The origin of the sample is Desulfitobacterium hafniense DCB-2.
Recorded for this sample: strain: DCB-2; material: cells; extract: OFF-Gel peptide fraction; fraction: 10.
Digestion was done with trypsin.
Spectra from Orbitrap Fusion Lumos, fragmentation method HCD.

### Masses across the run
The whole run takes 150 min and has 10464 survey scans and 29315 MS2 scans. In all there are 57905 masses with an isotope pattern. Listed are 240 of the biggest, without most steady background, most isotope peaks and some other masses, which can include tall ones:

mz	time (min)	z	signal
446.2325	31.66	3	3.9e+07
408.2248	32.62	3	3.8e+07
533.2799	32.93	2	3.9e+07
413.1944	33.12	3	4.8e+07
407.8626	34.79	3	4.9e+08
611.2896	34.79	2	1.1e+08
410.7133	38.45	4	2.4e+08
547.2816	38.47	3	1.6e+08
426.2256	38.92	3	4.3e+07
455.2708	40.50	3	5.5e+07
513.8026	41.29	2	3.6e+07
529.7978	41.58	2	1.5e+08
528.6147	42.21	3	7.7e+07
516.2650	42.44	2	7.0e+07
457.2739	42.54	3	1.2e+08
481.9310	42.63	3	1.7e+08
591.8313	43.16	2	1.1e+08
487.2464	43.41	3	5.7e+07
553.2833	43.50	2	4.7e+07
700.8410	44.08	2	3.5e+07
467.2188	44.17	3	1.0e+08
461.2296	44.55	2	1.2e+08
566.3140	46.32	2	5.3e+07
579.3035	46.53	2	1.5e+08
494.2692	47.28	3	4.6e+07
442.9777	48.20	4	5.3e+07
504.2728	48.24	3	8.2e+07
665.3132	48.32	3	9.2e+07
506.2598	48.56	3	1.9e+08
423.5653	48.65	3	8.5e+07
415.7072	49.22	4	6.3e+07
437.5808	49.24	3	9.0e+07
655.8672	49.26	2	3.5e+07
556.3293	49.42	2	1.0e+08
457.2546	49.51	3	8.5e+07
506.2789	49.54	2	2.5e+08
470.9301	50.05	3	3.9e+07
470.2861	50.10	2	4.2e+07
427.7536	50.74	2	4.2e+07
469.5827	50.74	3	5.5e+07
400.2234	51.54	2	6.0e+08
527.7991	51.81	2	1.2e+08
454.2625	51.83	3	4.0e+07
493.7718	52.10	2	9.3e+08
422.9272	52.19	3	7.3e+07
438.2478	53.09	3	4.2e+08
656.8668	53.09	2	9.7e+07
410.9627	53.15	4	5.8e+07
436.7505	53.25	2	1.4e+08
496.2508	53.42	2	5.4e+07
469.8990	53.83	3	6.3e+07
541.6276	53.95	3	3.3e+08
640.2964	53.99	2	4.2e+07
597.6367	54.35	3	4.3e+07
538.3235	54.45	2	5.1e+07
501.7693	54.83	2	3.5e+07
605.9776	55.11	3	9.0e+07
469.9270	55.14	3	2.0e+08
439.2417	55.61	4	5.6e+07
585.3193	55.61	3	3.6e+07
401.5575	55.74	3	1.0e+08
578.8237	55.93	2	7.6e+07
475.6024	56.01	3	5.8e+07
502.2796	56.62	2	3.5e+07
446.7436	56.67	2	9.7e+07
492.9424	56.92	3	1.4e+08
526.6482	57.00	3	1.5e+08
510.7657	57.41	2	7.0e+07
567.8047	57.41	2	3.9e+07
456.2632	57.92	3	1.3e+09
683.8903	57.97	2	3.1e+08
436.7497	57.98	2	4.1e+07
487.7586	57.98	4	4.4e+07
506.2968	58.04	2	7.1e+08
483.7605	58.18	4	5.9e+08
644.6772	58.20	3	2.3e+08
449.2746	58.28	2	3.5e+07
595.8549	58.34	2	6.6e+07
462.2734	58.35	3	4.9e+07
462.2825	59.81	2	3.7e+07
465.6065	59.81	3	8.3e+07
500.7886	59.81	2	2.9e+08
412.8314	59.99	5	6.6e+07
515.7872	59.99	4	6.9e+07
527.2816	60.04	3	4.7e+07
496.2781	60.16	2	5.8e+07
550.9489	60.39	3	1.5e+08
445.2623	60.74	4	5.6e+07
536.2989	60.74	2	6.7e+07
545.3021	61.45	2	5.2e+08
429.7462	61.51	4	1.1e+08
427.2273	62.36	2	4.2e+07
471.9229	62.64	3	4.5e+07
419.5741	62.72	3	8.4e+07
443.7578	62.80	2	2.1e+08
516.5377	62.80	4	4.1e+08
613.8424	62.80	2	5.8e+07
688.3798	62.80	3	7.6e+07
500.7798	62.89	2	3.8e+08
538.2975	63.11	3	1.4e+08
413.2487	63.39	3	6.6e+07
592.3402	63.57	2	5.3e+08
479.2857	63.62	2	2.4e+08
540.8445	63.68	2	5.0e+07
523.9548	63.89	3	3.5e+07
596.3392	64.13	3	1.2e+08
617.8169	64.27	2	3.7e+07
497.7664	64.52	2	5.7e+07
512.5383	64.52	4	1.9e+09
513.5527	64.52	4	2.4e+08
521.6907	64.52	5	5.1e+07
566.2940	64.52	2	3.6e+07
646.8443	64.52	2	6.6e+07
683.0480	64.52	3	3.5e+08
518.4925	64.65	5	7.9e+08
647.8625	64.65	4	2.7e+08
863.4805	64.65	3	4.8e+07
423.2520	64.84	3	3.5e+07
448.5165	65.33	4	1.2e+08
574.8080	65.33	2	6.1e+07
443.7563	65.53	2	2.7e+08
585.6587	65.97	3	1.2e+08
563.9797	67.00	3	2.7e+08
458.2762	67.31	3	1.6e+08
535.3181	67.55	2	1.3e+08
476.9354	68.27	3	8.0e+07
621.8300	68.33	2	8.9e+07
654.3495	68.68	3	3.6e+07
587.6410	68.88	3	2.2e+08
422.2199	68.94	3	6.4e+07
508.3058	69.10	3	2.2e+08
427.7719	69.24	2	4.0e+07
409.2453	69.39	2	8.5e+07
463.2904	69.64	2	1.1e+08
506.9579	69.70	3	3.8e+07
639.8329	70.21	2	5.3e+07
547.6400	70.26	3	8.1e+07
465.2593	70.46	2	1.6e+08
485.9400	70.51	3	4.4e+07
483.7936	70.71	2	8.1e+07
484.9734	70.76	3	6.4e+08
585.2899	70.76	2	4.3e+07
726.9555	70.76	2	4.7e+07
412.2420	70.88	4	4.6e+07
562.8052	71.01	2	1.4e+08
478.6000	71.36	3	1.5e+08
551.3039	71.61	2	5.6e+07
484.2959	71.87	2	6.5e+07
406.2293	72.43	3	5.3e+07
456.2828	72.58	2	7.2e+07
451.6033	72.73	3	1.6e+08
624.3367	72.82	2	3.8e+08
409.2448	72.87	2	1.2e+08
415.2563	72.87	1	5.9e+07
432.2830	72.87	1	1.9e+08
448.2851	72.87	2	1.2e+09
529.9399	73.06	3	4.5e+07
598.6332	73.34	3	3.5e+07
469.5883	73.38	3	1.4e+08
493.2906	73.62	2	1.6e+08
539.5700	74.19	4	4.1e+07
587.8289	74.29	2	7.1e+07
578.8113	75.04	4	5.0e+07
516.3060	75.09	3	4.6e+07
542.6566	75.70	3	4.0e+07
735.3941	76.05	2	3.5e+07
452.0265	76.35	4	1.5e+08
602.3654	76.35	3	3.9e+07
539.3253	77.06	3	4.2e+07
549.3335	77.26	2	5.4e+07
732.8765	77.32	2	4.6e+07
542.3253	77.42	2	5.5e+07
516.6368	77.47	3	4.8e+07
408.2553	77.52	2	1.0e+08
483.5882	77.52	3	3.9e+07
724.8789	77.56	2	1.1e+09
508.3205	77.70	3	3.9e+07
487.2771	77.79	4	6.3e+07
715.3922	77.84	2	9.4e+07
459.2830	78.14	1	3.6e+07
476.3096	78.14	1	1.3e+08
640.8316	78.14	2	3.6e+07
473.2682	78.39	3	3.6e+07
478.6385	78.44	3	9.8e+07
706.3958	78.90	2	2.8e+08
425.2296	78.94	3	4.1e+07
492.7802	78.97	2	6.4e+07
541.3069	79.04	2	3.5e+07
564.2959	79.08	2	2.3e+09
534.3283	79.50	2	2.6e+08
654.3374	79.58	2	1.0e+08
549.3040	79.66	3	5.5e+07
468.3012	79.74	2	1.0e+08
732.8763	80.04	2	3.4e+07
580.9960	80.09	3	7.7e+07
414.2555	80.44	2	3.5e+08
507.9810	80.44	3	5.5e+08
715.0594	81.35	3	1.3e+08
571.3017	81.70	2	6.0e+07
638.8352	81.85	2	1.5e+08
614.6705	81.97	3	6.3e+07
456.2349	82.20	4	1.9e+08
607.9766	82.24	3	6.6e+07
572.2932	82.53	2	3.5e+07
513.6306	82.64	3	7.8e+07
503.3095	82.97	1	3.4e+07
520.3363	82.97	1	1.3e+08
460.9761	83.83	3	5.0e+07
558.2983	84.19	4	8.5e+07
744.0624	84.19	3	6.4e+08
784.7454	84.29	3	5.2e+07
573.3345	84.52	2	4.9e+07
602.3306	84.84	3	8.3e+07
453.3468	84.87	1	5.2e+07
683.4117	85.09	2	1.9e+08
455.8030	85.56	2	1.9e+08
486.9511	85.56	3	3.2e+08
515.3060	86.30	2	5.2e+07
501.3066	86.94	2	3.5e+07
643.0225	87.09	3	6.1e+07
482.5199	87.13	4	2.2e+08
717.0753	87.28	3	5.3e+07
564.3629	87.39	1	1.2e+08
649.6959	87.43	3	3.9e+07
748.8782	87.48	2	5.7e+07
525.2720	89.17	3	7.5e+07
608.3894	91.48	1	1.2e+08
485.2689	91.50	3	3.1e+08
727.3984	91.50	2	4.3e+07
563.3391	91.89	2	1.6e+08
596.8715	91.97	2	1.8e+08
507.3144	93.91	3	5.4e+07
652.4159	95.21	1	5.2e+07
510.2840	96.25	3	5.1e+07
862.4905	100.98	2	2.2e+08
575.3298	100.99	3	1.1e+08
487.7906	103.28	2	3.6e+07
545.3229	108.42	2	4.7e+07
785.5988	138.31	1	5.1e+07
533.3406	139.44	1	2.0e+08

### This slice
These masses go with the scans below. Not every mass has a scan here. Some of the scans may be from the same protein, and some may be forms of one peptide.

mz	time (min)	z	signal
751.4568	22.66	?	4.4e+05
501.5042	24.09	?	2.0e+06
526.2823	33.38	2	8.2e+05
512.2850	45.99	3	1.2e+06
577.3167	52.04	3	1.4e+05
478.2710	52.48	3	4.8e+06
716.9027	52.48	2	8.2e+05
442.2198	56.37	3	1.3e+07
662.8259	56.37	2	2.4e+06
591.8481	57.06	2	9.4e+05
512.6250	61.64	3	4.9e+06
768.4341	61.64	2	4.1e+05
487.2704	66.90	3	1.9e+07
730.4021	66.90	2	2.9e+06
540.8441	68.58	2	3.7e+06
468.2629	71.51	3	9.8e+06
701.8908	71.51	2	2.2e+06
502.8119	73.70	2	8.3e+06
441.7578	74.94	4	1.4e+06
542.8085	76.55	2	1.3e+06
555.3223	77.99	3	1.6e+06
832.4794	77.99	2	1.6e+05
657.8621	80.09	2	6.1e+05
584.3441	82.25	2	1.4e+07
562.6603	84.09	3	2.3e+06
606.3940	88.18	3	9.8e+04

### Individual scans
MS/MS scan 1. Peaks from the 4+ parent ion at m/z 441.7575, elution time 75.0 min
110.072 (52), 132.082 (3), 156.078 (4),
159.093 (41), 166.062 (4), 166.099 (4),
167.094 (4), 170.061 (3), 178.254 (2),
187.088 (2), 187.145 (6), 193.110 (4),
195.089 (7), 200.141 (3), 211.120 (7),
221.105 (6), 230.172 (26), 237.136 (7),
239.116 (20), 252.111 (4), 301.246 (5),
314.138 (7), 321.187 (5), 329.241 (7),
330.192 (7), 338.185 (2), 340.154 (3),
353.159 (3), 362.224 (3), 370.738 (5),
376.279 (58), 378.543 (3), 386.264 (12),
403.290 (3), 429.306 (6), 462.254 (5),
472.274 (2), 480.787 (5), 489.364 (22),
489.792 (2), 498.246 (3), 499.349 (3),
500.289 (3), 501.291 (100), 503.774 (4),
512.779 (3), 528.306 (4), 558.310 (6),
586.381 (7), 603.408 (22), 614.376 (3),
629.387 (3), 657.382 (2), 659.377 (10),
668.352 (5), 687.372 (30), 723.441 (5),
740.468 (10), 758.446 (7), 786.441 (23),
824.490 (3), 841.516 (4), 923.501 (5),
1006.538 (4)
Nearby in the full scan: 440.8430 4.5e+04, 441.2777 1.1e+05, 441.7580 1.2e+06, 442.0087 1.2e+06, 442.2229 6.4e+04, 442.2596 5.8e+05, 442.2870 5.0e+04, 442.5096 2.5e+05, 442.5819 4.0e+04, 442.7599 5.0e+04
Marked peaks:
376.279 y1+ +K(tmt)
489.364 y2+ +L
603.408 y3+ +N
740.468 y4+ +H
370.738 y4++
841.516 y5+ +T
489.792 y6++ +H
329.241 b1+ +(tmt)-V
386.264 b2+ +G
501.291 b3+ +D
687.372 b4+ +W
786.441 b5+ +V
923.501 b6+ +H
462.254 b6++
512.779 b7++ +T
586.381 y3-NH3+
723.441 y4-NH3+
362.224 y4-NH3++
824.490 y5-NH3+
480.787 y6-H2O++
1006.538 b7-H2O+
503.774 b7-H2O++
301.246 a1+
659.377 a4+
758.446 a5+
211.120 internal HT-CO
221.105 internal HT-H2O
237.136 internal VH
239.116 internal HT
252.111 internal HN
338.185 internal VHT
353.159 internal THN
110.072 Imm-H
159.093 Imm-W
230.172 cleaved tag
Proposed peptide: (tmt)-VGDWVHTHNLK(tmt)
Match confidence: 99%
Not ruled out: none
From: SAF domain protein (Dhaf_4419, B8FVM2)

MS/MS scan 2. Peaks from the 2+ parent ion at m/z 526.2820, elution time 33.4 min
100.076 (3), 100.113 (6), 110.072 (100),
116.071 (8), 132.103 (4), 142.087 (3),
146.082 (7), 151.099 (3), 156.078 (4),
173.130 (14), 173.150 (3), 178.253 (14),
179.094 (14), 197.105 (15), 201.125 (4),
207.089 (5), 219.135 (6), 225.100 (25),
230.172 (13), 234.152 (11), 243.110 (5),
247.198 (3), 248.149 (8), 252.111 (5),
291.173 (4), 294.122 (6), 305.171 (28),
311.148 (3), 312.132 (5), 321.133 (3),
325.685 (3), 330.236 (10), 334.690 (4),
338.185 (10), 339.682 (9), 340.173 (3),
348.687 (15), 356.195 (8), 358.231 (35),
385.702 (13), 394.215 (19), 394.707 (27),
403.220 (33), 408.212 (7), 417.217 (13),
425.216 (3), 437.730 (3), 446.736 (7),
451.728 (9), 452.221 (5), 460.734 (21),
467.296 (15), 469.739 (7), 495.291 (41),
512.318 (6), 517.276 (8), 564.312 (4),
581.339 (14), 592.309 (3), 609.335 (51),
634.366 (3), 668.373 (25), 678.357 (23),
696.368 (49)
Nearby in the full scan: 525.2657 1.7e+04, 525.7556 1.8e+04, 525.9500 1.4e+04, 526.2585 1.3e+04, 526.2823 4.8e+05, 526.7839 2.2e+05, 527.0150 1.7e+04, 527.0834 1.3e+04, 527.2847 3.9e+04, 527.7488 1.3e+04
Marked peaks:
132.103 y1+ +I
219.135 y2+ +S
356.195 y3+ +H
358.231 b1+ +(tmt)-Q
495.291 b2+ +H
609.335 b3+ +N
696.368 b4+ +S
348.687 b4++
417.217 b5++ +H
460.734 b6++ +S
201.125 y2-H2O+
338.185 y3-H2O+
425.216 y4-H2O+
592.309 b3-NH3+
678.357 b4-H2O+
339.682 b4-H2O++
340.173 b4-NH3++
408.212 b5-H2O++
451.728 b6-H2O++
452.221 b6-NH3++
330.236 a1+
467.296 a2+
581.339 a3+
668.373 a4+
517.276 p-H2O++
197.105 internal SH-CO
207.089 internal SH-H2O
225.100 internal SH
252.111 internal HN
294.122 internal SHS-H2O
312.132 internal SHS
110.072 Imm-H
230.172 cleaved tag
Proposed peptide: (tmt)-QHNSHSI
Match confidence: 98%
Not ruled out: none
From: Probable molybdenum cofactor guanylyltransferase (mobA, B8FNT0)

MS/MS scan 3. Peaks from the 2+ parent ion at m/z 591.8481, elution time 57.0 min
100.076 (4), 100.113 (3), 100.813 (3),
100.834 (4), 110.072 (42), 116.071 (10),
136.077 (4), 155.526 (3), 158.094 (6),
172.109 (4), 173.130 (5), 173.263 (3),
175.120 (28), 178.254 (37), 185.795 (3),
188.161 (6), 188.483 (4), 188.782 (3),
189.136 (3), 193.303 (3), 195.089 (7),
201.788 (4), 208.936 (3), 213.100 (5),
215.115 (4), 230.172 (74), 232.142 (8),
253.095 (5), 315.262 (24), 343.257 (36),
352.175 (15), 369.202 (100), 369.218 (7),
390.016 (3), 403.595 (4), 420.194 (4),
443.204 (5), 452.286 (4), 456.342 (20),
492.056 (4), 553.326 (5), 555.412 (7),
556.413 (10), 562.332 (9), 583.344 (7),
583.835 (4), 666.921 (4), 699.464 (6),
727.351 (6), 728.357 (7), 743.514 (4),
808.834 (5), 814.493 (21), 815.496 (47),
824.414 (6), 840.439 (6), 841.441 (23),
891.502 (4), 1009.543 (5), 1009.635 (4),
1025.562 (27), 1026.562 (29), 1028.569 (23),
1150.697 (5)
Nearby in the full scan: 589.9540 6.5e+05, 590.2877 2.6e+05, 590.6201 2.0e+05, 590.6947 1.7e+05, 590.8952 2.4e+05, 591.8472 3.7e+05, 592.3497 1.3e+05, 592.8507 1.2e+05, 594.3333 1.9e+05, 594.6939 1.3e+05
Marked peaks:
175.120 y1+ +R
232.142 y2+ +G
369.202 y3+ +H
727.351 y7+
840.439 y8+ +I
343.257 b1+ +(tmt)-I
456.342 b2+ +I
555.412 b3+ +V
699.464 b5+ +SG
814.493 b6+ +D
158.094 y1-NH3+
215.115 y2-NH3+
352.175 y3-NH3+
315.262 a1+
195.089 internal HG
253.095 internal DH
110.072 Imm-H
230.172 cleaved tag
Proposed peptide: (tmt)-IIVSGDHGR
Match confidence: 99%
Not ruled out: none
From: DUF218 domain-containing protein (Dhaf_2577, B8FV95)

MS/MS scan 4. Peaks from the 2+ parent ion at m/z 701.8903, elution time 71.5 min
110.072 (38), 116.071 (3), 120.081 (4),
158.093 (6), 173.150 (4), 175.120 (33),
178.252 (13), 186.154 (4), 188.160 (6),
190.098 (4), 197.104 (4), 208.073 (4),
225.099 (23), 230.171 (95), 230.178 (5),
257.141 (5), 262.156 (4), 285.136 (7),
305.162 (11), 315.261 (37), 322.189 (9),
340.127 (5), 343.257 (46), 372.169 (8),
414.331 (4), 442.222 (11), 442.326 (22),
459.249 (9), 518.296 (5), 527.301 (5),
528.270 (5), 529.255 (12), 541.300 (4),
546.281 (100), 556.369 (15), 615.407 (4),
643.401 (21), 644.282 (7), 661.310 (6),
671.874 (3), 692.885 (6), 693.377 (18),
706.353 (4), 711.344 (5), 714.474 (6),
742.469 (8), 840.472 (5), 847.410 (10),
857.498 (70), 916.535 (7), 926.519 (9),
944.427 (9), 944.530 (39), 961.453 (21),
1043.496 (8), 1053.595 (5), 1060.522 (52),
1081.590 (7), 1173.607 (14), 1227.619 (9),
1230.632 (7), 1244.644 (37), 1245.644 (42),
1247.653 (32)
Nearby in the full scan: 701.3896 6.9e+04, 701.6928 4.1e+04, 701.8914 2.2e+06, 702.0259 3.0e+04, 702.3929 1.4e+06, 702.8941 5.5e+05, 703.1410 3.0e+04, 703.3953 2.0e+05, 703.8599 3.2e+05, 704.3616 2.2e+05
Marked peaks:
175.120 y1+ +R
322.189 y2+ +F
459.249 y3+ +H
546.281 y4+ +S
661.310 y5+ +D
847.410 y7+ +SV
961.453 y8+ +N
1060.522 y9+ +V
343.257 b1+ +(tmt)-I
442.326 b2+ +V
556.369 b3+ +N
643.401 b4+ +S
742.469 b5+ +V
857.498 b6+ +D
944.530 b7+ +S
1081.590 b8+ +H
541.300 b8++
158.093 y1-NH3+
305.162 y2-NH3+
442.222 y3-NH3+
528.270 y4-H2O+
529.255 y4-NH3+
644.282 y5-NH3+
944.427 y8-NH3+
1043.496 y9-NH3+
840.472 b6-NH3+
926.519 b7-H2O+
315.261 a1+
414.331 a2+
615.407 a4+
714.474 a5+
916.535 a7+
1053.595 a8+
692.885 p-H2O++
693.377 p-NH3++
197.104 internal SH-CO
225.099 internal SH
257.141 internal HF-CO
285.136 internal HF
340.127 internal DSH
372.169 internal SHF
110.072 Imm-H
120.081 Imm-F
230.171 cleaved tag
Proposed peptide: (tmt)-IVNSVDSHFR
Match confidence: 99%
Not ruled out: none
From: Type I restriction enzyme endonuclease subunit (Dhaf_3955, B8FSI0)

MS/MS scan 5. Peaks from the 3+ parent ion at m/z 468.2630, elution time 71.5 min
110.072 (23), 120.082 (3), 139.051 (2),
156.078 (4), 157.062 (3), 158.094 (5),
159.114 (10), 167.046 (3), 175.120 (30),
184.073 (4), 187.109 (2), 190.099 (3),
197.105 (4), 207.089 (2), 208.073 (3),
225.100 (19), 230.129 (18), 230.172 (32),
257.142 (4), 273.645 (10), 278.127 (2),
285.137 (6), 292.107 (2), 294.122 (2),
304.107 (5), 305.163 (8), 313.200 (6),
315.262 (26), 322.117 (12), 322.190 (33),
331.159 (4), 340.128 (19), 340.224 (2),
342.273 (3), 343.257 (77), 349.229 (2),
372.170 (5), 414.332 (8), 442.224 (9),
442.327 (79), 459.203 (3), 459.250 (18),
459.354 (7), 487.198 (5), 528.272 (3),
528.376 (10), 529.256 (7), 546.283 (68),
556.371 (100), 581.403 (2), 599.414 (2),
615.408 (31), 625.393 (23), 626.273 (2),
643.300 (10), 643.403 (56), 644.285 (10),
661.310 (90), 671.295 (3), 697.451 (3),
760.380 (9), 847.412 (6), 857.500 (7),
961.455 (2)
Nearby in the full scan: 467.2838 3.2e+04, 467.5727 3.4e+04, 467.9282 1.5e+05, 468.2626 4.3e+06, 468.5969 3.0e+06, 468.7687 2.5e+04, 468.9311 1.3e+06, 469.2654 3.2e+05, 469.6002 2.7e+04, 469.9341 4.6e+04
Same neutral mass as scan 4, at another charge and at about the same time. Recurring here: that scan's b6+, y1+, y2+, y3+, y4+, y5+, y7+ and y8+.
Marked peaks:
175.120 y1+ +R
322.190 y2+ +F
459.250 y3+ +H
230.129 y3++
546.283 y4+ +S
273.645 y4++
661.310 y5+ +D
331.159 y5++
760.380 y6+ +V
847.412 y7+ +S
961.455 y8+ +N
343.257 b1+ +(tmt)-I
442.327 b2+ +V
556.371 b3+ +N
643.403 b4+ +S
857.500 b6+ +VD
158.094 y1-NH3+
305.163 y2-NH3+
442.224 y3-NH3+
528.272 y4-H2O+
529.256 y4-NH3+
643.300 y5-H2O+
644.285 y5-NH3+
625.393 b4-H2O+
315.262 a1+
414.332 a2+
528.376 a3+
615.408 a4+
159.114 internal SV-CO
187.109 internal SV
197.105 internal SH-CO
207.089 internal SH-H2O
225.100 internal SH
257.142 internal HF-CO
285.137 internal HF
322.117 internal DSH-H2O
340.128 internal DSH
372.170 internal SHF
487.198 internal DSHF
110.072 Imm-H
120.082 Imm-F
230.172 cleaved tag
Proposed peptide: (tmt)-IVNSVDSHFR
Match confidence: 99%
Not ruled out: none
From: Type I restriction enzyme endonuclease subunit (Dhaf_3955, B8FSI0)

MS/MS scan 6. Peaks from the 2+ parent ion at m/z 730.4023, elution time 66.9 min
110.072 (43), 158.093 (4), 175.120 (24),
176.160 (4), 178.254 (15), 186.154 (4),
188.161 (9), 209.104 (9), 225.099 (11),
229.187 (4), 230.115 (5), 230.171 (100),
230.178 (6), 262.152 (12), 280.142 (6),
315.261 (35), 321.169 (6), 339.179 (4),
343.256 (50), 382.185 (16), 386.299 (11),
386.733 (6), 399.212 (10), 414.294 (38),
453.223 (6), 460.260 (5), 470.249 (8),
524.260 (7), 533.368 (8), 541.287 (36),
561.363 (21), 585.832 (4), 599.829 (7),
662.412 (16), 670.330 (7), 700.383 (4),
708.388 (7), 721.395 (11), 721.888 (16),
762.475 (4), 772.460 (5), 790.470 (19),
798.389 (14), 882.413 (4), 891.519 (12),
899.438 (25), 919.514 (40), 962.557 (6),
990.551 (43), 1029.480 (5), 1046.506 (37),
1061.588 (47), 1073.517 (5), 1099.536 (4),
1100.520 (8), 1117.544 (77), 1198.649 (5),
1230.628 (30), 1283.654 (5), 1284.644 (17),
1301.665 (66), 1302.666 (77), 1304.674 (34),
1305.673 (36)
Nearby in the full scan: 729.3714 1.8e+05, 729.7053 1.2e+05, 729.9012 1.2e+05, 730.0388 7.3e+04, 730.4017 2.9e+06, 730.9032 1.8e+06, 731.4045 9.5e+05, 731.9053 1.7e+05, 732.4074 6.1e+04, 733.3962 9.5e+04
Marked peaks:
175.120 y1+ +R
262.152 y2+ +S
399.212 y3+ +H
470.249 y4+ +A
541.287 y5+ +A
670.330 y6+ +E
798.389 y7+ +Q
899.438 y8+ +T
1046.506 y9+ +F
1117.544 y10+ +A
343.256 b1+ +(tmt)-L
414.294 b2+ +A
561.363 b3+ +F
662.412 b4+ +T
790.470 b5+ +Q
919.514 b6+ +E
990.551 b7+ +A
1061.588 b8+ +A
1198.649 b9+ +H
599.829 b9++
158.093 y1-NH3+
382.185 y3-NH3+
453.223 y4-NH3+
524.260 y5-NH3+
882.413 y8-NH3+
1029.480 y9-NH3+
1099.536 y10-H2O+
1100.520 y10-NH3+
772.460 b5-H2O+
315.261 a1+
386.299 a2+
533.368 a3+
762.475 a5+
891.519 a6+
962.557 a7+
721.395 p-H2O++
721.888 p-NH3++
209.104 internal AH
225.099 internal HS
230.115 internal TQ
280.142 internal AAH
110.072 Imm-H
230.171 cleaved tag
Proposed peptide: (tmt)-LAFTQEAAHSR
Match confidence: 99%
Not ruled out: none
From: L-aspartate oxidase (Dhaf_0157, B8FZE2)

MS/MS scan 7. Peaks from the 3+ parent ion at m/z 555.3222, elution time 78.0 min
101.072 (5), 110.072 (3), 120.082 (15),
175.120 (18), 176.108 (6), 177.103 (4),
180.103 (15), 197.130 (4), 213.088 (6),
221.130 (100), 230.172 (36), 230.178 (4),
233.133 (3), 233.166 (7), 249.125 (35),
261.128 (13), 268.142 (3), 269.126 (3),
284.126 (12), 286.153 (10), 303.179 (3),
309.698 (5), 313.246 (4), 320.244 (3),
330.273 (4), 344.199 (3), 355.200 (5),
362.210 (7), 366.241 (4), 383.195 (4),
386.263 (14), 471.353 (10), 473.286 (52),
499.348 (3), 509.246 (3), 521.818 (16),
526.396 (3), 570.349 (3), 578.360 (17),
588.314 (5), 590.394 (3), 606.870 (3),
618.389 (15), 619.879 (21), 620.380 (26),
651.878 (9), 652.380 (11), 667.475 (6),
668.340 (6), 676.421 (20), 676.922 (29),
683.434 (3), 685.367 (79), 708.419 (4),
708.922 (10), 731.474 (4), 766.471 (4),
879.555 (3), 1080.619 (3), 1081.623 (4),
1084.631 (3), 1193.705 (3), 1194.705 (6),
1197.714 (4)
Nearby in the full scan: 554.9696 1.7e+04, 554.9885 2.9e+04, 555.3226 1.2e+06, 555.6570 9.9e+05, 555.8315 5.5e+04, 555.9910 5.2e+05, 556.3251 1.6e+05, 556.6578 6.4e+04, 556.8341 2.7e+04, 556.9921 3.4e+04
Marked peaks:
175.120 y1+ +R
303.179 y2+ +Q
473.286 y4+ +AV
588.314 y5+ +D
685.367 y6+ +P
521.818 y7++ +K(tmt)
578.360 y8++ +L
651.878 y9++ +M(ox)
708.419 y10++ +I
249.125 b2+ +TF
362.210 b3+ +I
509.246 b4+ +M(ox)
286.153 y2-NH3+
668.340 y6-NH3+
619.879 y9-CH4SO++
676.421 y10-CH4SO++
344.199 b3-H2O+
221.130 a2+
213.088 internal PD
233.133 internal IM(ox)-CO
261.128 internal IM(ox)
284.126 internal PDA
383.195 internal PDAV
471.353 internal LK(tmt)
570.349 internal K(tmt)PD
618.389 internal M(ox)LK(tmt)
683.434 internal LK(tmt)PD
731.474 internal IM(ox)LK(tmt)
101.072 Imm-Q
120.082 Imm-F
230.172 cleaved tag
620.380 y9-CH4SO++ iso1
652.380 y9++ iso1
676.922 y10-CH4SO++ iso1
Proposed peptide: TFIM(ox)LK(tmt)PDAVQR
Match confidence: 99%
Not ruled out: none
From: Nucleoside diphosphate kinase (ndk, B8FZD1)

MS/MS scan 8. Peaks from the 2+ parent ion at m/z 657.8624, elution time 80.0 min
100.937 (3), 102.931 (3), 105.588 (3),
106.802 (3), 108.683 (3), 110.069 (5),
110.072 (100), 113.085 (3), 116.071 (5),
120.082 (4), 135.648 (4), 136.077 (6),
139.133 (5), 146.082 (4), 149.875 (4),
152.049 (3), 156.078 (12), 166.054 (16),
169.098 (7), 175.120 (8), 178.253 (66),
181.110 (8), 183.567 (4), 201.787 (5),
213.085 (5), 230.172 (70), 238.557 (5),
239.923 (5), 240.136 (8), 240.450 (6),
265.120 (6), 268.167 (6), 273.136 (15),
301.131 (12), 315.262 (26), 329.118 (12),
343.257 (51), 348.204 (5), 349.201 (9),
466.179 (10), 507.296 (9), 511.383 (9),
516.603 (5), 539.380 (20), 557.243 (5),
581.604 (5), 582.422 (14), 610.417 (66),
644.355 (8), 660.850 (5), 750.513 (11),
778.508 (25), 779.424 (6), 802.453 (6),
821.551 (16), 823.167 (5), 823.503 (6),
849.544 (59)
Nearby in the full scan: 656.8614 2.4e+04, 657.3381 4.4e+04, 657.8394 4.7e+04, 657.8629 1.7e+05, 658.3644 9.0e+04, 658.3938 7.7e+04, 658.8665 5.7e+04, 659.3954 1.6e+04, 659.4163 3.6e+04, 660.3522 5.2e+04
Marked peaks:
166.054 y1+ +M(ox)
329.118 y2+ +Y
466.179 y3+ +H
343.257 b1+ +(tmt)-L
539.380 b3+ +PV
610.417 b4+ +A
778.508 b6+ +PA
849.544 b7+ +A
265.120 y2-CH4SO+
315.262 a1+
511.383 a3+
582.422 a4+
750.513 a6+
821.551 a7+
169.098 internal AP
240.136 internal APA
268.167 internal PVA
273.136 internal HY-CO
301.131 internal HY
507.296 internal PVAPAA
110.072 Imm-H
136.077 Imm-Y
230.172 cleaved tag
Proposed peptide: (tmt)-LPVAPAAHYM(ox)
Match confidence: 99%
Not ruled out: none
From: L-aspartate oxidase (Dhaf_0157, B8FZE2)

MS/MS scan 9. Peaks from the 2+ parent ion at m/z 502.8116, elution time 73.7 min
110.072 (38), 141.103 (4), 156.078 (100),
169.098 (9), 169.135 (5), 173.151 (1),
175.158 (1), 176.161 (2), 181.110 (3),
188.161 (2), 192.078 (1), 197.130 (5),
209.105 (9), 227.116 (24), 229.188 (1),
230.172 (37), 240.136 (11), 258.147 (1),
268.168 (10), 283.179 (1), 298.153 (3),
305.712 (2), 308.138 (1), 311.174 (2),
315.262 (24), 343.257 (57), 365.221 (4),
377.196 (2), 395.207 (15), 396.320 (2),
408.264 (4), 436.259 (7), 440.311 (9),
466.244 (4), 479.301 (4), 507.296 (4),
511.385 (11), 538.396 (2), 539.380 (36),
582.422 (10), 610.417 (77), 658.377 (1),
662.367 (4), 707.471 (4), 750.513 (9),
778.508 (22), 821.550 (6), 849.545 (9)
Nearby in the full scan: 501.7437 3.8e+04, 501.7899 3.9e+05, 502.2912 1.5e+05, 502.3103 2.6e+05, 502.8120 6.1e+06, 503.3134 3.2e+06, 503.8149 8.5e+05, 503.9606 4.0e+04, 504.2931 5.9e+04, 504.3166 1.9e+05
Relative to scan 8, this peptide measures about 310.10 Da lighter. The peaks in common include that scan's b1+, b3+, b4+, b6+ and b7+. Moved by the same mass: that scan's y3+ to 156.078 (y1+ here).
Marked peaks:
156.078 y1+ +H
227.116 y2+ +A
298.153 y3+ +A
395.207 y4+ +P
466.244 y5+ +A
662.367 y7+ +PV
343.257 b1+ +(tmt)-L
440.311 b2+ +P
539.380 b3+ +V
610.417 b4+ +A
707.471 b5+ +P
778.508 b6+ +A
849.545 b7+ +A
209.105 y2-H2O+
377.196 y4-H2O+
315.262 a1+
511.385 a3+
582.422 a4+
750.513 a6+
821.550 a7+
141.103 internal AP-CO
169.098 internal AP
169.135 internal PV-CO
197.130 internal PV
240.136 internal APA
268.168 internal PVA
311.174 internal APAA
365.221 internal PVAP
436.259 internal PVAPA
507.296 internal PVAPAA
110.072 Imm-H
230.172 cleaved tag
Proposed peptide: (tmt)-LPVAPAAH
Match confidence: 99%
Not ruled out: none
From: L-aspartate oxidase (Dhaf_0157, B8FZE2)

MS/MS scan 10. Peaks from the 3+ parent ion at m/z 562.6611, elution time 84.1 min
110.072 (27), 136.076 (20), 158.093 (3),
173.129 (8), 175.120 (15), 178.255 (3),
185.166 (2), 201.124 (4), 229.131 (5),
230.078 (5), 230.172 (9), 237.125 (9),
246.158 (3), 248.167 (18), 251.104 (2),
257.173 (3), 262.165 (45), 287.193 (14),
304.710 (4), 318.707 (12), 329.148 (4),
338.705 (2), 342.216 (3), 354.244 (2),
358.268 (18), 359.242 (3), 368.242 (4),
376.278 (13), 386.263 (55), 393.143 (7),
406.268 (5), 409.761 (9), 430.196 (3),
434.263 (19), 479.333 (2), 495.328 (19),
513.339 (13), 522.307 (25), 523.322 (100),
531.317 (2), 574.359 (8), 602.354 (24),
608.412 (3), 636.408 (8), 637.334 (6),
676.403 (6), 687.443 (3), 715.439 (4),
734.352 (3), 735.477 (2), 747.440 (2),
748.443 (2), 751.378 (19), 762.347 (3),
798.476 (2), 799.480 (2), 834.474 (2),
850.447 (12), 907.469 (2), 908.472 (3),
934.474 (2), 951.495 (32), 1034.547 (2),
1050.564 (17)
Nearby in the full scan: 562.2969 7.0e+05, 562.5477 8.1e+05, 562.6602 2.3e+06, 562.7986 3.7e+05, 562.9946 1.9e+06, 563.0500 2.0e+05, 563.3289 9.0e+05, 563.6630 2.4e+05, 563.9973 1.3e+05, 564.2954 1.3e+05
Marked peaks:
175.120 y1+ +R
246.158 y2+ +A
359.242 y3+ +L
522.307 y4+ +Y
637.334 y5+ +D
751.378 y6+ +N
850.447 y7+ +V
951.495 y8+ +T
1050.564 y9+ +V
287.193 b1+ +(tmt)-G
386.263 b2+ +V
523.322 b3+ +H
262.165 b3++
636.408 b4+ +I
318.707 b4++
735.477 b5+ +V
368.242 b5++
158.093 y1-NH3+
229.131 y2-NH3+
342.216 y3-NH3+
734.352 y6-NH3+
934.474 y8-NH3+
409.761 b6-H2O++
358.268 a2+
495.328 a3+
608.412 a4+
173.129 internal VT-CO
201.124 internal VT
230.078 internal ND
329.148 internal VND
393.143 internal NDY
430.196 internal TVND
110.072 Imm-H
136.076 Imm-Y
230.172 cleaved tag
Proposed peptide: (tmt)-GVHIVTVNDYLAR
Match confidence: 99%
Not ruled out: none
From: Protein translocase subunit SecA (secA, Q24MT3)

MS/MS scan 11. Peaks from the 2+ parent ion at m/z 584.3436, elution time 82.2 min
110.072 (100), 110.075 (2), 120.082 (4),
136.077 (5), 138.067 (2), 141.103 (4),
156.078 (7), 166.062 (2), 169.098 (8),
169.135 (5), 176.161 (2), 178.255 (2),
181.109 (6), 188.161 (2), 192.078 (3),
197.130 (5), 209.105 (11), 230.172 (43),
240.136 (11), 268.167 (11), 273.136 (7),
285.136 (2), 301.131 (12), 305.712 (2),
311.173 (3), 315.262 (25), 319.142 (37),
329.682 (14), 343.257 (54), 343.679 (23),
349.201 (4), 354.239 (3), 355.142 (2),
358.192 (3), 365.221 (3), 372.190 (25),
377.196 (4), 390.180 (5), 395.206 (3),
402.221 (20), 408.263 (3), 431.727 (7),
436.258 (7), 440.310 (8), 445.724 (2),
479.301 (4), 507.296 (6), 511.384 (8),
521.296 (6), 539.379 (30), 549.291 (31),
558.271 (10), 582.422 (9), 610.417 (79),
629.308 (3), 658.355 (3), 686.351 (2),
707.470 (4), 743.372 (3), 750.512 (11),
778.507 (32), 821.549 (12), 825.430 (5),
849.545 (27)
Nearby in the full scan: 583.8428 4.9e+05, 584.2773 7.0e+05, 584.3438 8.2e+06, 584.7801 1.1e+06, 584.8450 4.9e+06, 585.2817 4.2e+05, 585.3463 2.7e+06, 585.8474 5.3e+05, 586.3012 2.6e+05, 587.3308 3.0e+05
Against scan 9, the neutral mass is about 163.06 Da heavier. Recurring here: scan 9's b1+, b2+, b3+, b4+, b5+, b6+ and b7+. Moved by the same mass: scan 9's y1+ to 319.142 (y2+ here), y2+ to 390.180 (y3+ here), y4+ to 558.271 (y5+ here), y5+ to 629.308 (y6+ here), y7+ to 825.430 (y8+ here).
Marked peaks:
319.142 y2+ +HY
390.180 y3+ +A
558.271 y5+ +PA
629.308 y6+ +A
825.430 y8+ +PV
343.257 b1+ +(tmt)-L
440.310 b2+ +P
539.379 b3+ +V
610.417 b4+ +A
707.470 b5+ +P
778.507 b6+ +A
849.545 b7+ +A
301.131 y2-H2O+
315.262 a1+
511.384 a3+
582.422 a4+
750.512 a6+
821.549 a7+
141.103 internal AP-CO
169.098 internal AP
169.135 internal PV-CO
181.109 internal AH-CO
197.130 internal PV
209.105 internal AH
240.136 internal APA
268.167 internal PVA
311.173 internal APAA
365.221 internal PVAP
377.196 internal PAAH
436.258 internal PVAPA
507.296 internal PVAPAA
110.072 Imm-H
136.077 Imm-Y
230.172 cleaved tag
Proposed peptide: (tmt)-LPVAPAAHY
Match confidence: 99%
Not ruled out: none
From: L-aspartate oxidase (Dhaf_0157, B8FZE2)

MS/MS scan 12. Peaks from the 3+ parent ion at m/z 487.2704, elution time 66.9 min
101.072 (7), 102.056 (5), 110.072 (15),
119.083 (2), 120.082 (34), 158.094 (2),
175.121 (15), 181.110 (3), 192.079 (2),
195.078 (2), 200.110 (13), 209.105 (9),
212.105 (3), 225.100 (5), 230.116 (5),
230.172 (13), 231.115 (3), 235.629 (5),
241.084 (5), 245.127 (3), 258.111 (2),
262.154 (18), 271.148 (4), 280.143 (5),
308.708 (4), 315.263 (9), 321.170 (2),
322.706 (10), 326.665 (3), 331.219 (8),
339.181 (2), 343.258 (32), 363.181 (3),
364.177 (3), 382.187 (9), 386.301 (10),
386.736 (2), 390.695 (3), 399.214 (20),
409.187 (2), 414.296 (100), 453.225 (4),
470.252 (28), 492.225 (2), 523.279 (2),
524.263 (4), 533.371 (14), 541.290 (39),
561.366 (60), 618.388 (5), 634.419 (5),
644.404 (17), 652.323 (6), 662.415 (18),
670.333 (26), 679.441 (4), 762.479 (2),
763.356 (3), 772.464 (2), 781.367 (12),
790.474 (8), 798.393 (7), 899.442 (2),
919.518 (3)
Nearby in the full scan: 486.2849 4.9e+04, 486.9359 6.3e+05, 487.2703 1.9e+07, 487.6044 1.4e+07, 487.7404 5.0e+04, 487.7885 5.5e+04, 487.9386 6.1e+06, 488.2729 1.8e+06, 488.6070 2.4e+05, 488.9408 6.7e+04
Same neutral mass as scan 6, in a different charge state and at about the same time. Shared peaks include scan 6's y1+, y2+, y3+, y4+, y5+, y6+, y7+ and y8+.
Marked peaks:
175.121 y1+ +R
262.154 y2+ +S
399.214 y3+ +H
200.110 y3++
470.252 y4+ +A
235.629 y4++
541.290 y5+ +A
271.148 y5++
670.333 y6+ +E
798.393 y7+ +Q
899.442 y8+ +T
343.258 b1+ +(tmt)-L
414.296 b2+ +A
561.366 b3+ +F
662.415 b4+ +T
790.474 b5+ +Q
919.518 b6+ +E
158.094 y1-NH3+
245.127 y2-NH3+
382.187 y3-NH3+
453.225 y4-NH3+
523.279 y5-H2O+
524.263 y5-NH3+
652.323 y6-H2O+
326.665 y6-H2O++
781.367 y7-NH3+
390.695 y7-H2O++
644.404 b4-H2O+
772.464 b5-H2O+
315.263 a1+
386.301 a2+
533.371 a3+
634.419 a4+
762.479 a5+
181.110 internal AH-CO
209.105 internal AH
212.105 internal TQ-H2O
225.100 internal HS
230.116 internal TQ
258.111 internal QE
280.143 internal AAH
409.187 internal EAAH
101.072 Imm-Q
102.056 Imm-E
110.072 Imm-H
120.082 Imm-F
230.172 cleaved tag
Proposed peptide: (tmt)-LAFTQEAAHSR
Match confidence: 99%
Not ruled out: none
From: L-aspartate oxidase (Dhaf_0157, B8FZE2)

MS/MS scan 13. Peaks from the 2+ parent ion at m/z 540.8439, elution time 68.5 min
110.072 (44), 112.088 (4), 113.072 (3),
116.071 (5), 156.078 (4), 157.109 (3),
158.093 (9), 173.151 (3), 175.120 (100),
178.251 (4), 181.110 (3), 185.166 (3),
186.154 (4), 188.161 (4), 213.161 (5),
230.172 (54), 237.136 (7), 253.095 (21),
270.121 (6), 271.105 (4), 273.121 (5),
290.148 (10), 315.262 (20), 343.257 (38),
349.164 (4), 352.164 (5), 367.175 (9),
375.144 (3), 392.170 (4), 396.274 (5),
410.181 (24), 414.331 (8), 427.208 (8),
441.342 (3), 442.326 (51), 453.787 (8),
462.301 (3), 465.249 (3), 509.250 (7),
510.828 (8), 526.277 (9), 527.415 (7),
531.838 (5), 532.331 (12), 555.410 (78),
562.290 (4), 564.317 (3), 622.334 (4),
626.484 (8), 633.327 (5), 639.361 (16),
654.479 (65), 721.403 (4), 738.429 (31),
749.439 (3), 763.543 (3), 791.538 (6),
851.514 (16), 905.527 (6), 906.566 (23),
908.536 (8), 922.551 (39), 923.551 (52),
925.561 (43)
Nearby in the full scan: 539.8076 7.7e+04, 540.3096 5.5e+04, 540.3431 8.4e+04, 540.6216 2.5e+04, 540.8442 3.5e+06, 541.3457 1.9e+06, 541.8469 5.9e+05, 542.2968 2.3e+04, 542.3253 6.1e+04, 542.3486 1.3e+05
Marked peaks:
175.120 y1+ +R
290.148 y2+ +D
427.208 y3+ +H
526.277 y4+ +V
639.361 y5+ +L
738.429 y6+ +V
343.257 b1+ +(tmt)-L
442.326 b2+ +V
555.410 b3+ +L
654.479 b4+ +V
791.538 b5+ +H
396.274 b5++
906.566 b6+ +D
453.787 b6++
157.109 y1-H2O+
158.093 y1-NH3+
273.121 y2-NH3+
410.181 y3-NH3+
509.250 y4-NH3+
622.334 y5-NH3+
721.403 y6-NH3+
315.262 a1+
414.331 a2+
527.415 a3+
626.484 a4+
763.543 a5+
531.838 p-H2O++
532.331 p-NH3++
185.166 internal VL-CO
213.161 internal VL
237.136 internal VH
253.095 internal HD
352.164 internal VHD
465.249 internal LVHD
110.072 Imm-H
112.088 Imm-R-NH3
230.172 cleaved tag
Proposed peptide: (tmt)-LVLVHDR
Match confidence: 99%
Not ruled out: none
From: Cell division topological specificity factor (minE, B8FUT0)

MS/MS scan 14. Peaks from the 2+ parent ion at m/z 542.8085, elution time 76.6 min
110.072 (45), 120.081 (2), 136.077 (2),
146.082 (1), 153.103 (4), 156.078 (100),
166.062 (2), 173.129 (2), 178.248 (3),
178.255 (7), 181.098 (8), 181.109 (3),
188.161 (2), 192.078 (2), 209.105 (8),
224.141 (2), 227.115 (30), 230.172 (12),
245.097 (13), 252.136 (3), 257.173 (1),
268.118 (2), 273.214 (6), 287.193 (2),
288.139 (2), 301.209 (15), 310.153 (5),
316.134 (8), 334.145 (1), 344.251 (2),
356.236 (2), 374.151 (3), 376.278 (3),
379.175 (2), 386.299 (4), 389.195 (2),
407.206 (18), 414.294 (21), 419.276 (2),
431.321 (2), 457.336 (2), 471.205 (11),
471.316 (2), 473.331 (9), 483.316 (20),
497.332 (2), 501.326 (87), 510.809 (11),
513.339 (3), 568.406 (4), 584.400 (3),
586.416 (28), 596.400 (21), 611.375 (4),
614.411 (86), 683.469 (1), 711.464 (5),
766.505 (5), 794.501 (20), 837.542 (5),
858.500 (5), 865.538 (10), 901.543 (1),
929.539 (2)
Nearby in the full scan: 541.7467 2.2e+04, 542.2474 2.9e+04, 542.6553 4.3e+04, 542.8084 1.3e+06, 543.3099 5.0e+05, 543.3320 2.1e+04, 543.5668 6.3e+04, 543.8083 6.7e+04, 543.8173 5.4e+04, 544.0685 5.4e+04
Marked peaks:
156.078 y1+ +H
227.115 y2+ +A
374.151 y3+ +M(ox)
471.205 y4+ +P
301.209 b1+ +(tmt)-A
414.294 b2+ +L
501.326 b3+ +S
614.411 b4+ +I
711.464 b5+ +P
858.500 b6+ +M(ox)
929.539 b7+ +A
209.105 y2-H2O+
310.153 y3-CH4SO+
407.206 y4-CH4SO+
483.316 b3-H2O+
596.400 b4-H2O+
794.501 b6-CH4SO+
865.538 b7-CH4SO+
273.214 a1+
386.299 a2+
473.331 a3+
586.416 a4+
683.469 a5+
901.543 a7+
510.809 p-CH4SO++
245.097 internal PM(ox)
316.134 internal PM(ox)A
110.072 Imm-H
230.172 cleaved tag
Proposed peptide: (tmt)-ALSIPM(ox)AH
Match confidence: 99%
Not ruled out: none
From: Type I restriction enzyme endonuclease subunit (Dhaf_3955, B8FSI0)

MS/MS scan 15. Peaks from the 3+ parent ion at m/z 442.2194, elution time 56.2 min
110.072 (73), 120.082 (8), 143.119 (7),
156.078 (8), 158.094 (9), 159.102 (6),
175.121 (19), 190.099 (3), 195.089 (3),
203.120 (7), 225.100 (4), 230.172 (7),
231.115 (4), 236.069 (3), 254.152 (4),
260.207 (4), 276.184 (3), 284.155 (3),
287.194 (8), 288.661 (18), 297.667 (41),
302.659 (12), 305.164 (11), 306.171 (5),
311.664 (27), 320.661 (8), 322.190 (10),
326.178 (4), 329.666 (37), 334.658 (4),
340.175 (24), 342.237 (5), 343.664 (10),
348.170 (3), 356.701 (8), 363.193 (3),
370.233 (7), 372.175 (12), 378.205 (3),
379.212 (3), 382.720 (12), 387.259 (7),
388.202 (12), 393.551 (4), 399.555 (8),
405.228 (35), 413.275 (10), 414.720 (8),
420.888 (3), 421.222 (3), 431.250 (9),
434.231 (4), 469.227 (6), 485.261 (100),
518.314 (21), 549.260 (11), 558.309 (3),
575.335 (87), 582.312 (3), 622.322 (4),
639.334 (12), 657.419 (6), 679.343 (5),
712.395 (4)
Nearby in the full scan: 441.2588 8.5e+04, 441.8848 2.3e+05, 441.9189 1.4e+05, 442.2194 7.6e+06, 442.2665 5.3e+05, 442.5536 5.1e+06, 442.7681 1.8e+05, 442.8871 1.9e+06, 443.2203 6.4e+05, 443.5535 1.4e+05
Marked peaks:
175.121 y1+ +R
322.190 y2+ +F
469.227 y3+ +M(ox)
582.312 y4+ +I
639.334 y5+ +G
287.194 b1+ +(tmt)-G
434.231 b2+ +M(ox)
549.260 b3+ +D
343.664 b4++ +H
372.175 b5++ +G
158.094 y1-NH3+
305.164 y2-NH3+
405.228 y3-CH4SO+
518.314 y4-CH4SO+
575.335 y5-CH4SO+
712.395 y6-CH4SO+
370.233 b2-CH4SO+
485.261 b3-CH4SO+
622.322 b4-CH4SO+
334.658 b4-H2O++
679.343 b5-CH4SO+
420.888 p-CH4SO+++
110.072 Imm-H
120.082 Imm-F
230.172 cleaved tag
421.222 p-CH4SO+++ iso1
Proposed peptide: (tmt)-GM(ox)DHGIM(ox)FR
Match confidence: 99%
Not ruled out: none
From: Substrate-binding region of ABC-type glycine betaine transport system (Dhaf_2802, B8FXA7)

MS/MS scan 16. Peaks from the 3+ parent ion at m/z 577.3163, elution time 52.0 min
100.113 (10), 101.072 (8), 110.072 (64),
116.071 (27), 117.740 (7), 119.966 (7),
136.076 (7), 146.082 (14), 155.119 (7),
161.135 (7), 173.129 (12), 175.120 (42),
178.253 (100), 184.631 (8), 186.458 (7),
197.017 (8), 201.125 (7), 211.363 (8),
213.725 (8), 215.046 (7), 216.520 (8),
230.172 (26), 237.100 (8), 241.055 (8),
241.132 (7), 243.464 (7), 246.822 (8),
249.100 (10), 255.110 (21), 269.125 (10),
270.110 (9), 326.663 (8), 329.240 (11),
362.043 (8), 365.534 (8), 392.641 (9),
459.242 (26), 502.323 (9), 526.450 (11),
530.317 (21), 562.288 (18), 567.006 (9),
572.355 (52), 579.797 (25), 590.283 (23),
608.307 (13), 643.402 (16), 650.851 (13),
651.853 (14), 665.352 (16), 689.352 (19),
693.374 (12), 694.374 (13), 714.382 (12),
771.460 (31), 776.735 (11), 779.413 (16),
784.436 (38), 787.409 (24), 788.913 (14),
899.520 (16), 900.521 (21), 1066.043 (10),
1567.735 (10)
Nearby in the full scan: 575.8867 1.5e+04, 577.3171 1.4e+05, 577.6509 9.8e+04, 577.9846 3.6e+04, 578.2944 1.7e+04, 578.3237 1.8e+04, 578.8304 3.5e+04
Marked peaks:
175.120 y1+ +R
572.355 y5+
784.436 y7+ +PD
693.374 y12++
459.242 b2+ +(tmt)-DN
590.283 b3+ +M
689.352 b4+ +V
579.797 b8++
608.307 b9++ +G
714.382 b11++ +LV
562.288 a3+
270.110 internal PDG
101.072 Imm-Q
230.172 cleaved tag
Proposed peptide: (tmt)-DNMVTRPDGLVQR
Match confidence: 99%
Not ruled out: none
From: Protein translocase subunit SecA (secA, Q24MT3)

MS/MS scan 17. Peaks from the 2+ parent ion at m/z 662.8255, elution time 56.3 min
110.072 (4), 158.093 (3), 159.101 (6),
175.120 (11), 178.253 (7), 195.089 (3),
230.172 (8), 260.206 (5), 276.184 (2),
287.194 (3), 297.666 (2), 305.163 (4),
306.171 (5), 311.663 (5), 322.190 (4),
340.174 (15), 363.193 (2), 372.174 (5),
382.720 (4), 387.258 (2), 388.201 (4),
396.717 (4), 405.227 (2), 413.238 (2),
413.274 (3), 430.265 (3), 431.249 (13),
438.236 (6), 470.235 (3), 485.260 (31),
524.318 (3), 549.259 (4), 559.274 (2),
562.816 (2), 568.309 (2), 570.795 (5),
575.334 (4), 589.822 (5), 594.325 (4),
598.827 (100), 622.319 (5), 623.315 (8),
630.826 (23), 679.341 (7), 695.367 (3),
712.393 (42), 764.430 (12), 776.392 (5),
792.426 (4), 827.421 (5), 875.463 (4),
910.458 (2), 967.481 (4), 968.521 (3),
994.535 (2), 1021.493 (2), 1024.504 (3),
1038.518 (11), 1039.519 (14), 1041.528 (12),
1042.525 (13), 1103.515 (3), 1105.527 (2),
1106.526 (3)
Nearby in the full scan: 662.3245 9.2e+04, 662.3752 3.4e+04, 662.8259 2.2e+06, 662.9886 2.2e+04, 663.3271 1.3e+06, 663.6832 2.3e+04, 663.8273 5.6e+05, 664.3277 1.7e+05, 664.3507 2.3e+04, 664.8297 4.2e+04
Same neutral mass as scan 15, in a different charge state and at about the same time. Recurring here: that scan's b1+, b3+, b5++, y1+ and y2+.
Marked peaks:
175.120 y1+ +R
322.190 y2+ +F
776.392 y6+
287.194 b1+ +(tmt)-G
549.259 b3+ +M(ox)D
372.174 b5++ +HG
158.093 y1-NH3+
305.163 y2-NH3+
405.227 y3-CH4SO+
575.334 y5-CH4SO+
712.393 y6-CH4SO+
827.421 y7-CH4SO+
485.260 b3-CH4SO+
622.319 b4-CH4SO+
679.341 b5-CH4SO+
792.426 b6-CH4SO+
630.826 p-CH4SO++
110.072 Imm-H
230.172 cleaved tag
Proposed peptide: (tmt)-GM(ox)DHGIM(ox)FR
Match confidence: 90%
Not ruled out: none
From: Substrate-binding region of ABC-type glycine betaine transport system (Dhaf_2802, B8FXA7)

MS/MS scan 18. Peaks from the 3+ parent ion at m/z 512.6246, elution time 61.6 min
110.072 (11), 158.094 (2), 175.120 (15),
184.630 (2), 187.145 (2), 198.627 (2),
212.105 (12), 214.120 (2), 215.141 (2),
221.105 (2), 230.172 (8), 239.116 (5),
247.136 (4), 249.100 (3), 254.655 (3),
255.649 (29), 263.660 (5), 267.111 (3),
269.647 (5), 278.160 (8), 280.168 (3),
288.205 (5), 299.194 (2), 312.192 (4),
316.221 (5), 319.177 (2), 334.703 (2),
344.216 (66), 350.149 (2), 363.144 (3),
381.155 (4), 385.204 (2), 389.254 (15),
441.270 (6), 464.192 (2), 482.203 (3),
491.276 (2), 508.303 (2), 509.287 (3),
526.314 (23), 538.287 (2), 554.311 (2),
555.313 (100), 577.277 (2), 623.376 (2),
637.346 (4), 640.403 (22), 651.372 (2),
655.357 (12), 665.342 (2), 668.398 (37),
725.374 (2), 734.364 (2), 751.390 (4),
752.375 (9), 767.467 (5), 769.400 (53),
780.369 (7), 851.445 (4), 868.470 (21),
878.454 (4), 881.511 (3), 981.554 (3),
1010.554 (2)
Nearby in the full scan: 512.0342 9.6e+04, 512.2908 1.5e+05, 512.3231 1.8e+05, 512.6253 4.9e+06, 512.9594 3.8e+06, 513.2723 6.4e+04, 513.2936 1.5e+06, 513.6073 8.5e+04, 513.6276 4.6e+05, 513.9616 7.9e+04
Marked peaks:
175.120 y1+ +R
288.205 y2+ +L
389.254 y3+ +T
526.314 y4+ +H
263.660 y4++
655.357 y5+ +E
769.400 y6+ +N
385.204 y6++
868.470 y7+ +V
981.554 y8+ +I
491.276 y8++
344.216 b1+ +(tmt)-N
441.270 b2+ +P
555.313 b3+ +N
668.398 b4+ +I
767.467 b5+ +V
881.511 b6+ +N
1010.554 b7+ +E
158.094 y1-NH3+
508.303 y4-H2O+
509.287 y4-NH3+
254.655 y4-H2O++
637.346 y5-H2O+
319.177 y5-H2O++
751.390 y6-H2O+
752.375 y6-NH3+
851.445 y7-NH3+
538.287 b3-NH3+
651.372 b4-NH3+
316.221 a1+
640.403 a4+
187.145 internal TL-CO
212.105 internal PN
214.120 internal VN
215.141 internal TL
221.105 internal HT-H2O
239.116 internal HT
249.100 internal EH-H2O
267.111 internal EH
363.144 internal NEH-H2O
381.155 internal NEH
482.203 internal NEHT
110.072 Imm-H
230.172 cleaved tag
Proposed peptide: (tmt)-NPNIVNEHTLR
Match confidence: 99%
Not ruled out: none
From: Site-specific DNA-methyltransferase (adenine-specific) (Dhaf_0179, B8FZG4)

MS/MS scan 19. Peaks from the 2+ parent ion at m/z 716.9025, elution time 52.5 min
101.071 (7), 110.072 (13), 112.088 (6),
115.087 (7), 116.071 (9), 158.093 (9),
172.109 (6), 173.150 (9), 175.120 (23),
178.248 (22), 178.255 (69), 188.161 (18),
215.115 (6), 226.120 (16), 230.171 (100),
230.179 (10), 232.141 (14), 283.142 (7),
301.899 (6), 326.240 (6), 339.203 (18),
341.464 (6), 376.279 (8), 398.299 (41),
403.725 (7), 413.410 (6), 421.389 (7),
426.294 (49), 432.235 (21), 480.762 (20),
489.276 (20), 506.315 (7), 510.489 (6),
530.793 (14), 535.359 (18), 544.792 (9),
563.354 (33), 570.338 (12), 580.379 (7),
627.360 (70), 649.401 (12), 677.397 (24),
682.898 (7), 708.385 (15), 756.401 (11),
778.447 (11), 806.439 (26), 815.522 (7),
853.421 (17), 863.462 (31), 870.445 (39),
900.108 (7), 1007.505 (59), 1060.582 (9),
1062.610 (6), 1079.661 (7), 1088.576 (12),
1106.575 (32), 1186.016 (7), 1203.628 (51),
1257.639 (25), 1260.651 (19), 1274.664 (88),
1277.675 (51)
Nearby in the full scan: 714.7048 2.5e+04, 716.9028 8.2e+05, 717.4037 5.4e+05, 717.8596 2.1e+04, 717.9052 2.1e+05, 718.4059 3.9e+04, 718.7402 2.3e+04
Marked peaks:
175.120 y1+ +R
232.141 y2+ +G
570.338 y5+ +PQI
627.360 y6+ +G
756.401 y7+ +E
870.445 y8+ +N
1007.505 y9+ +H
1106.575 y10+ +V
426.294 b2+ +(tmt)-PV
563.354 b3+ +H
677.397 b4+ +N
806.439 b5+ +E
403.725 b5++
863.462 b6+ +G
432.235 b6++
480.762 b7++ +P
1088.576 b8+ +Q
544.792 b8++
158.093 y1-NH3+
215.115 y2-NH3+
853.421 y8-NH3+
398.299 a2+
535.359 a3+
649.401 a4+
778.447 a5+
1060.582 a8+
708.385 p-NH3++
226.120 internal PQ
283.142 internal GPQ
339.203 internal PQI
101.071 Imm-Q
110.072 Imm-H
112.088 Imm-R-NH3
230.171 cleaved tag
Proposed peptide: (tmt)-PVHNEGPQIGR
Match confidence: 99%
Not ruled out: none
From: Protein translocase subunit SecA (secA, Q24MT3)

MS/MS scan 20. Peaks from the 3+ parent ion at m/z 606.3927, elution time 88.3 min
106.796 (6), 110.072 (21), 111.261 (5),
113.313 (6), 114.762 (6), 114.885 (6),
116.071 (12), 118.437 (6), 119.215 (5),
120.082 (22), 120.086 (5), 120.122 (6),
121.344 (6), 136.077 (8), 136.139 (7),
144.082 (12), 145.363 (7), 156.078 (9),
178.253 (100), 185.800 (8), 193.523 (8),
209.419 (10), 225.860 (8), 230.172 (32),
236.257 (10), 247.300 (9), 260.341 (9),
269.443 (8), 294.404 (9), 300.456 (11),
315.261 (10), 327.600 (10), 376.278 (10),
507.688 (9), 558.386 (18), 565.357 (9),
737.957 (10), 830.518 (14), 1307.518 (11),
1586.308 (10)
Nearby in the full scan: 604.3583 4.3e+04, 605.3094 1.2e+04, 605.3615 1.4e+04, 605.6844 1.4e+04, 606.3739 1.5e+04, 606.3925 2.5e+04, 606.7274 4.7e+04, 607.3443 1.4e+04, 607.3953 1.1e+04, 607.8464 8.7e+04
Marked peaks: -
Proposed peptide: unassigned

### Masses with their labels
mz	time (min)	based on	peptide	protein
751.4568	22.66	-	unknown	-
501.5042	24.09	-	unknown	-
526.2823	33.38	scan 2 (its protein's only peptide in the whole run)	(tmt)-QHNSHSI	mobA (rests on one peptide)
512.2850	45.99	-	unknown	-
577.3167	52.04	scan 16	(tmt)-DNMVTRPDGLVQR	secA
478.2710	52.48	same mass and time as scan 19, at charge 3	(tmt)-PVHNEGPQIGR	secA
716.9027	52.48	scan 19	(tmt)-PVHNEGPQIGR	secA
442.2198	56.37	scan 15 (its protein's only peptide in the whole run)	(tmt)-GM(ox)DHGIM(ox)FR	Substrate-binding region of ABC-type glycine betaine transport system (B8FXA7) (rests on one peptide)
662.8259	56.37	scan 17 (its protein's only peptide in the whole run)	(tmt)-GM(ox)DHGIM(ox)FR	Substrate-binding region of ABC-type glycine betaine transport system (B8FXA7) (rests on one peptide)
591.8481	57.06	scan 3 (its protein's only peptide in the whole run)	(tmt)-IIVSGDHGR	DUF218 domain-containing protein (B8FV95) (rests on one peptide)
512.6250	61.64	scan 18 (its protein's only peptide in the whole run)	(tmt)-NPNIVNEHTLR	Site-specific DNA-methyltransferase (adenine-specific) (B8FZG4) (rests on one peptide)
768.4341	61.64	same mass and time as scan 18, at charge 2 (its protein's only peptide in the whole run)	(tmt)-NPNIVNEHTLR	Site-specific DNA-methyltransferase (adenine-specific) (B8FZG4) (rests on one peptide)
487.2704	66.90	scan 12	(tmt)-LAFTQEAAHSR	L-aspartate oxidase (B8FZE2)
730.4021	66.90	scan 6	(tmt)-LAFTQEAAHSR	L-aspartate oxidase (B8FZE2)
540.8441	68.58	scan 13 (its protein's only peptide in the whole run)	(tmt)-LVLVHDR	minE (rests on one peptide)
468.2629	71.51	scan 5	(tmt)-IVNSVDSHFR	Type I restriction enzyme endonuclease subunit (B8FSI0)
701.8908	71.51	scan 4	(tmt)-IVNSVDSHFR	Type I restriction enzyme endonuclease subunit (B8FSI0)
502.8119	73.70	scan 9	(tmt)-LPVAPAAH	L-aspartate oxidase (B8FZE2)
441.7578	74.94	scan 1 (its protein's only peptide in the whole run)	(tmt)-VGDWVHTHNLK(tmt)	SAF domain protein (B8FVM2) (rests on one peptide)
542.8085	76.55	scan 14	(tmt)-ALSIPM(ox)AH	Type I restriction enzyme endonuclease subunit (B8FSI0)
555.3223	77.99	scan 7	TFIM(ox)LK(tmt)PDAVQR	ndk
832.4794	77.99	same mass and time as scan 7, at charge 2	TFIM(ox)LK(tmt)PDAVQR	ndk
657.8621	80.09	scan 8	(tmt)-LPVAPAAHYM(ox)	L-aspartate oxidase (B8FZE2)
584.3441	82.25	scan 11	(tmt)-LPVAPAAHY	L-aspartate oxidase (B8FZE2)
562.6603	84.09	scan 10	(tmt)-GVHIVTVNDYLAR	secA
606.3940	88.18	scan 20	unknown	-

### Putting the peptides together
- Scans 4, 5 and 14: 2 peptides of Type I restriction enzyme endonuclease subunit (Dhaf_3955, B8FSI0). These scans cover residues 235-242 and 931-940 of its 1042 residues.
- Scans 6, 8, 9, 11 and 12: 4 peptides of L-aspartate oxidase (Dhaf_0157, B8FZE2). These scans cover residues 120-130 and 339-348 of its 541 residues.
- Scans 10, 16 and 19: 3 peptides of Protein translocase subunit SecA (secA, Q24MT3). These scans cover residues 122-134, 186-198 and 804-814 of its 834 residues.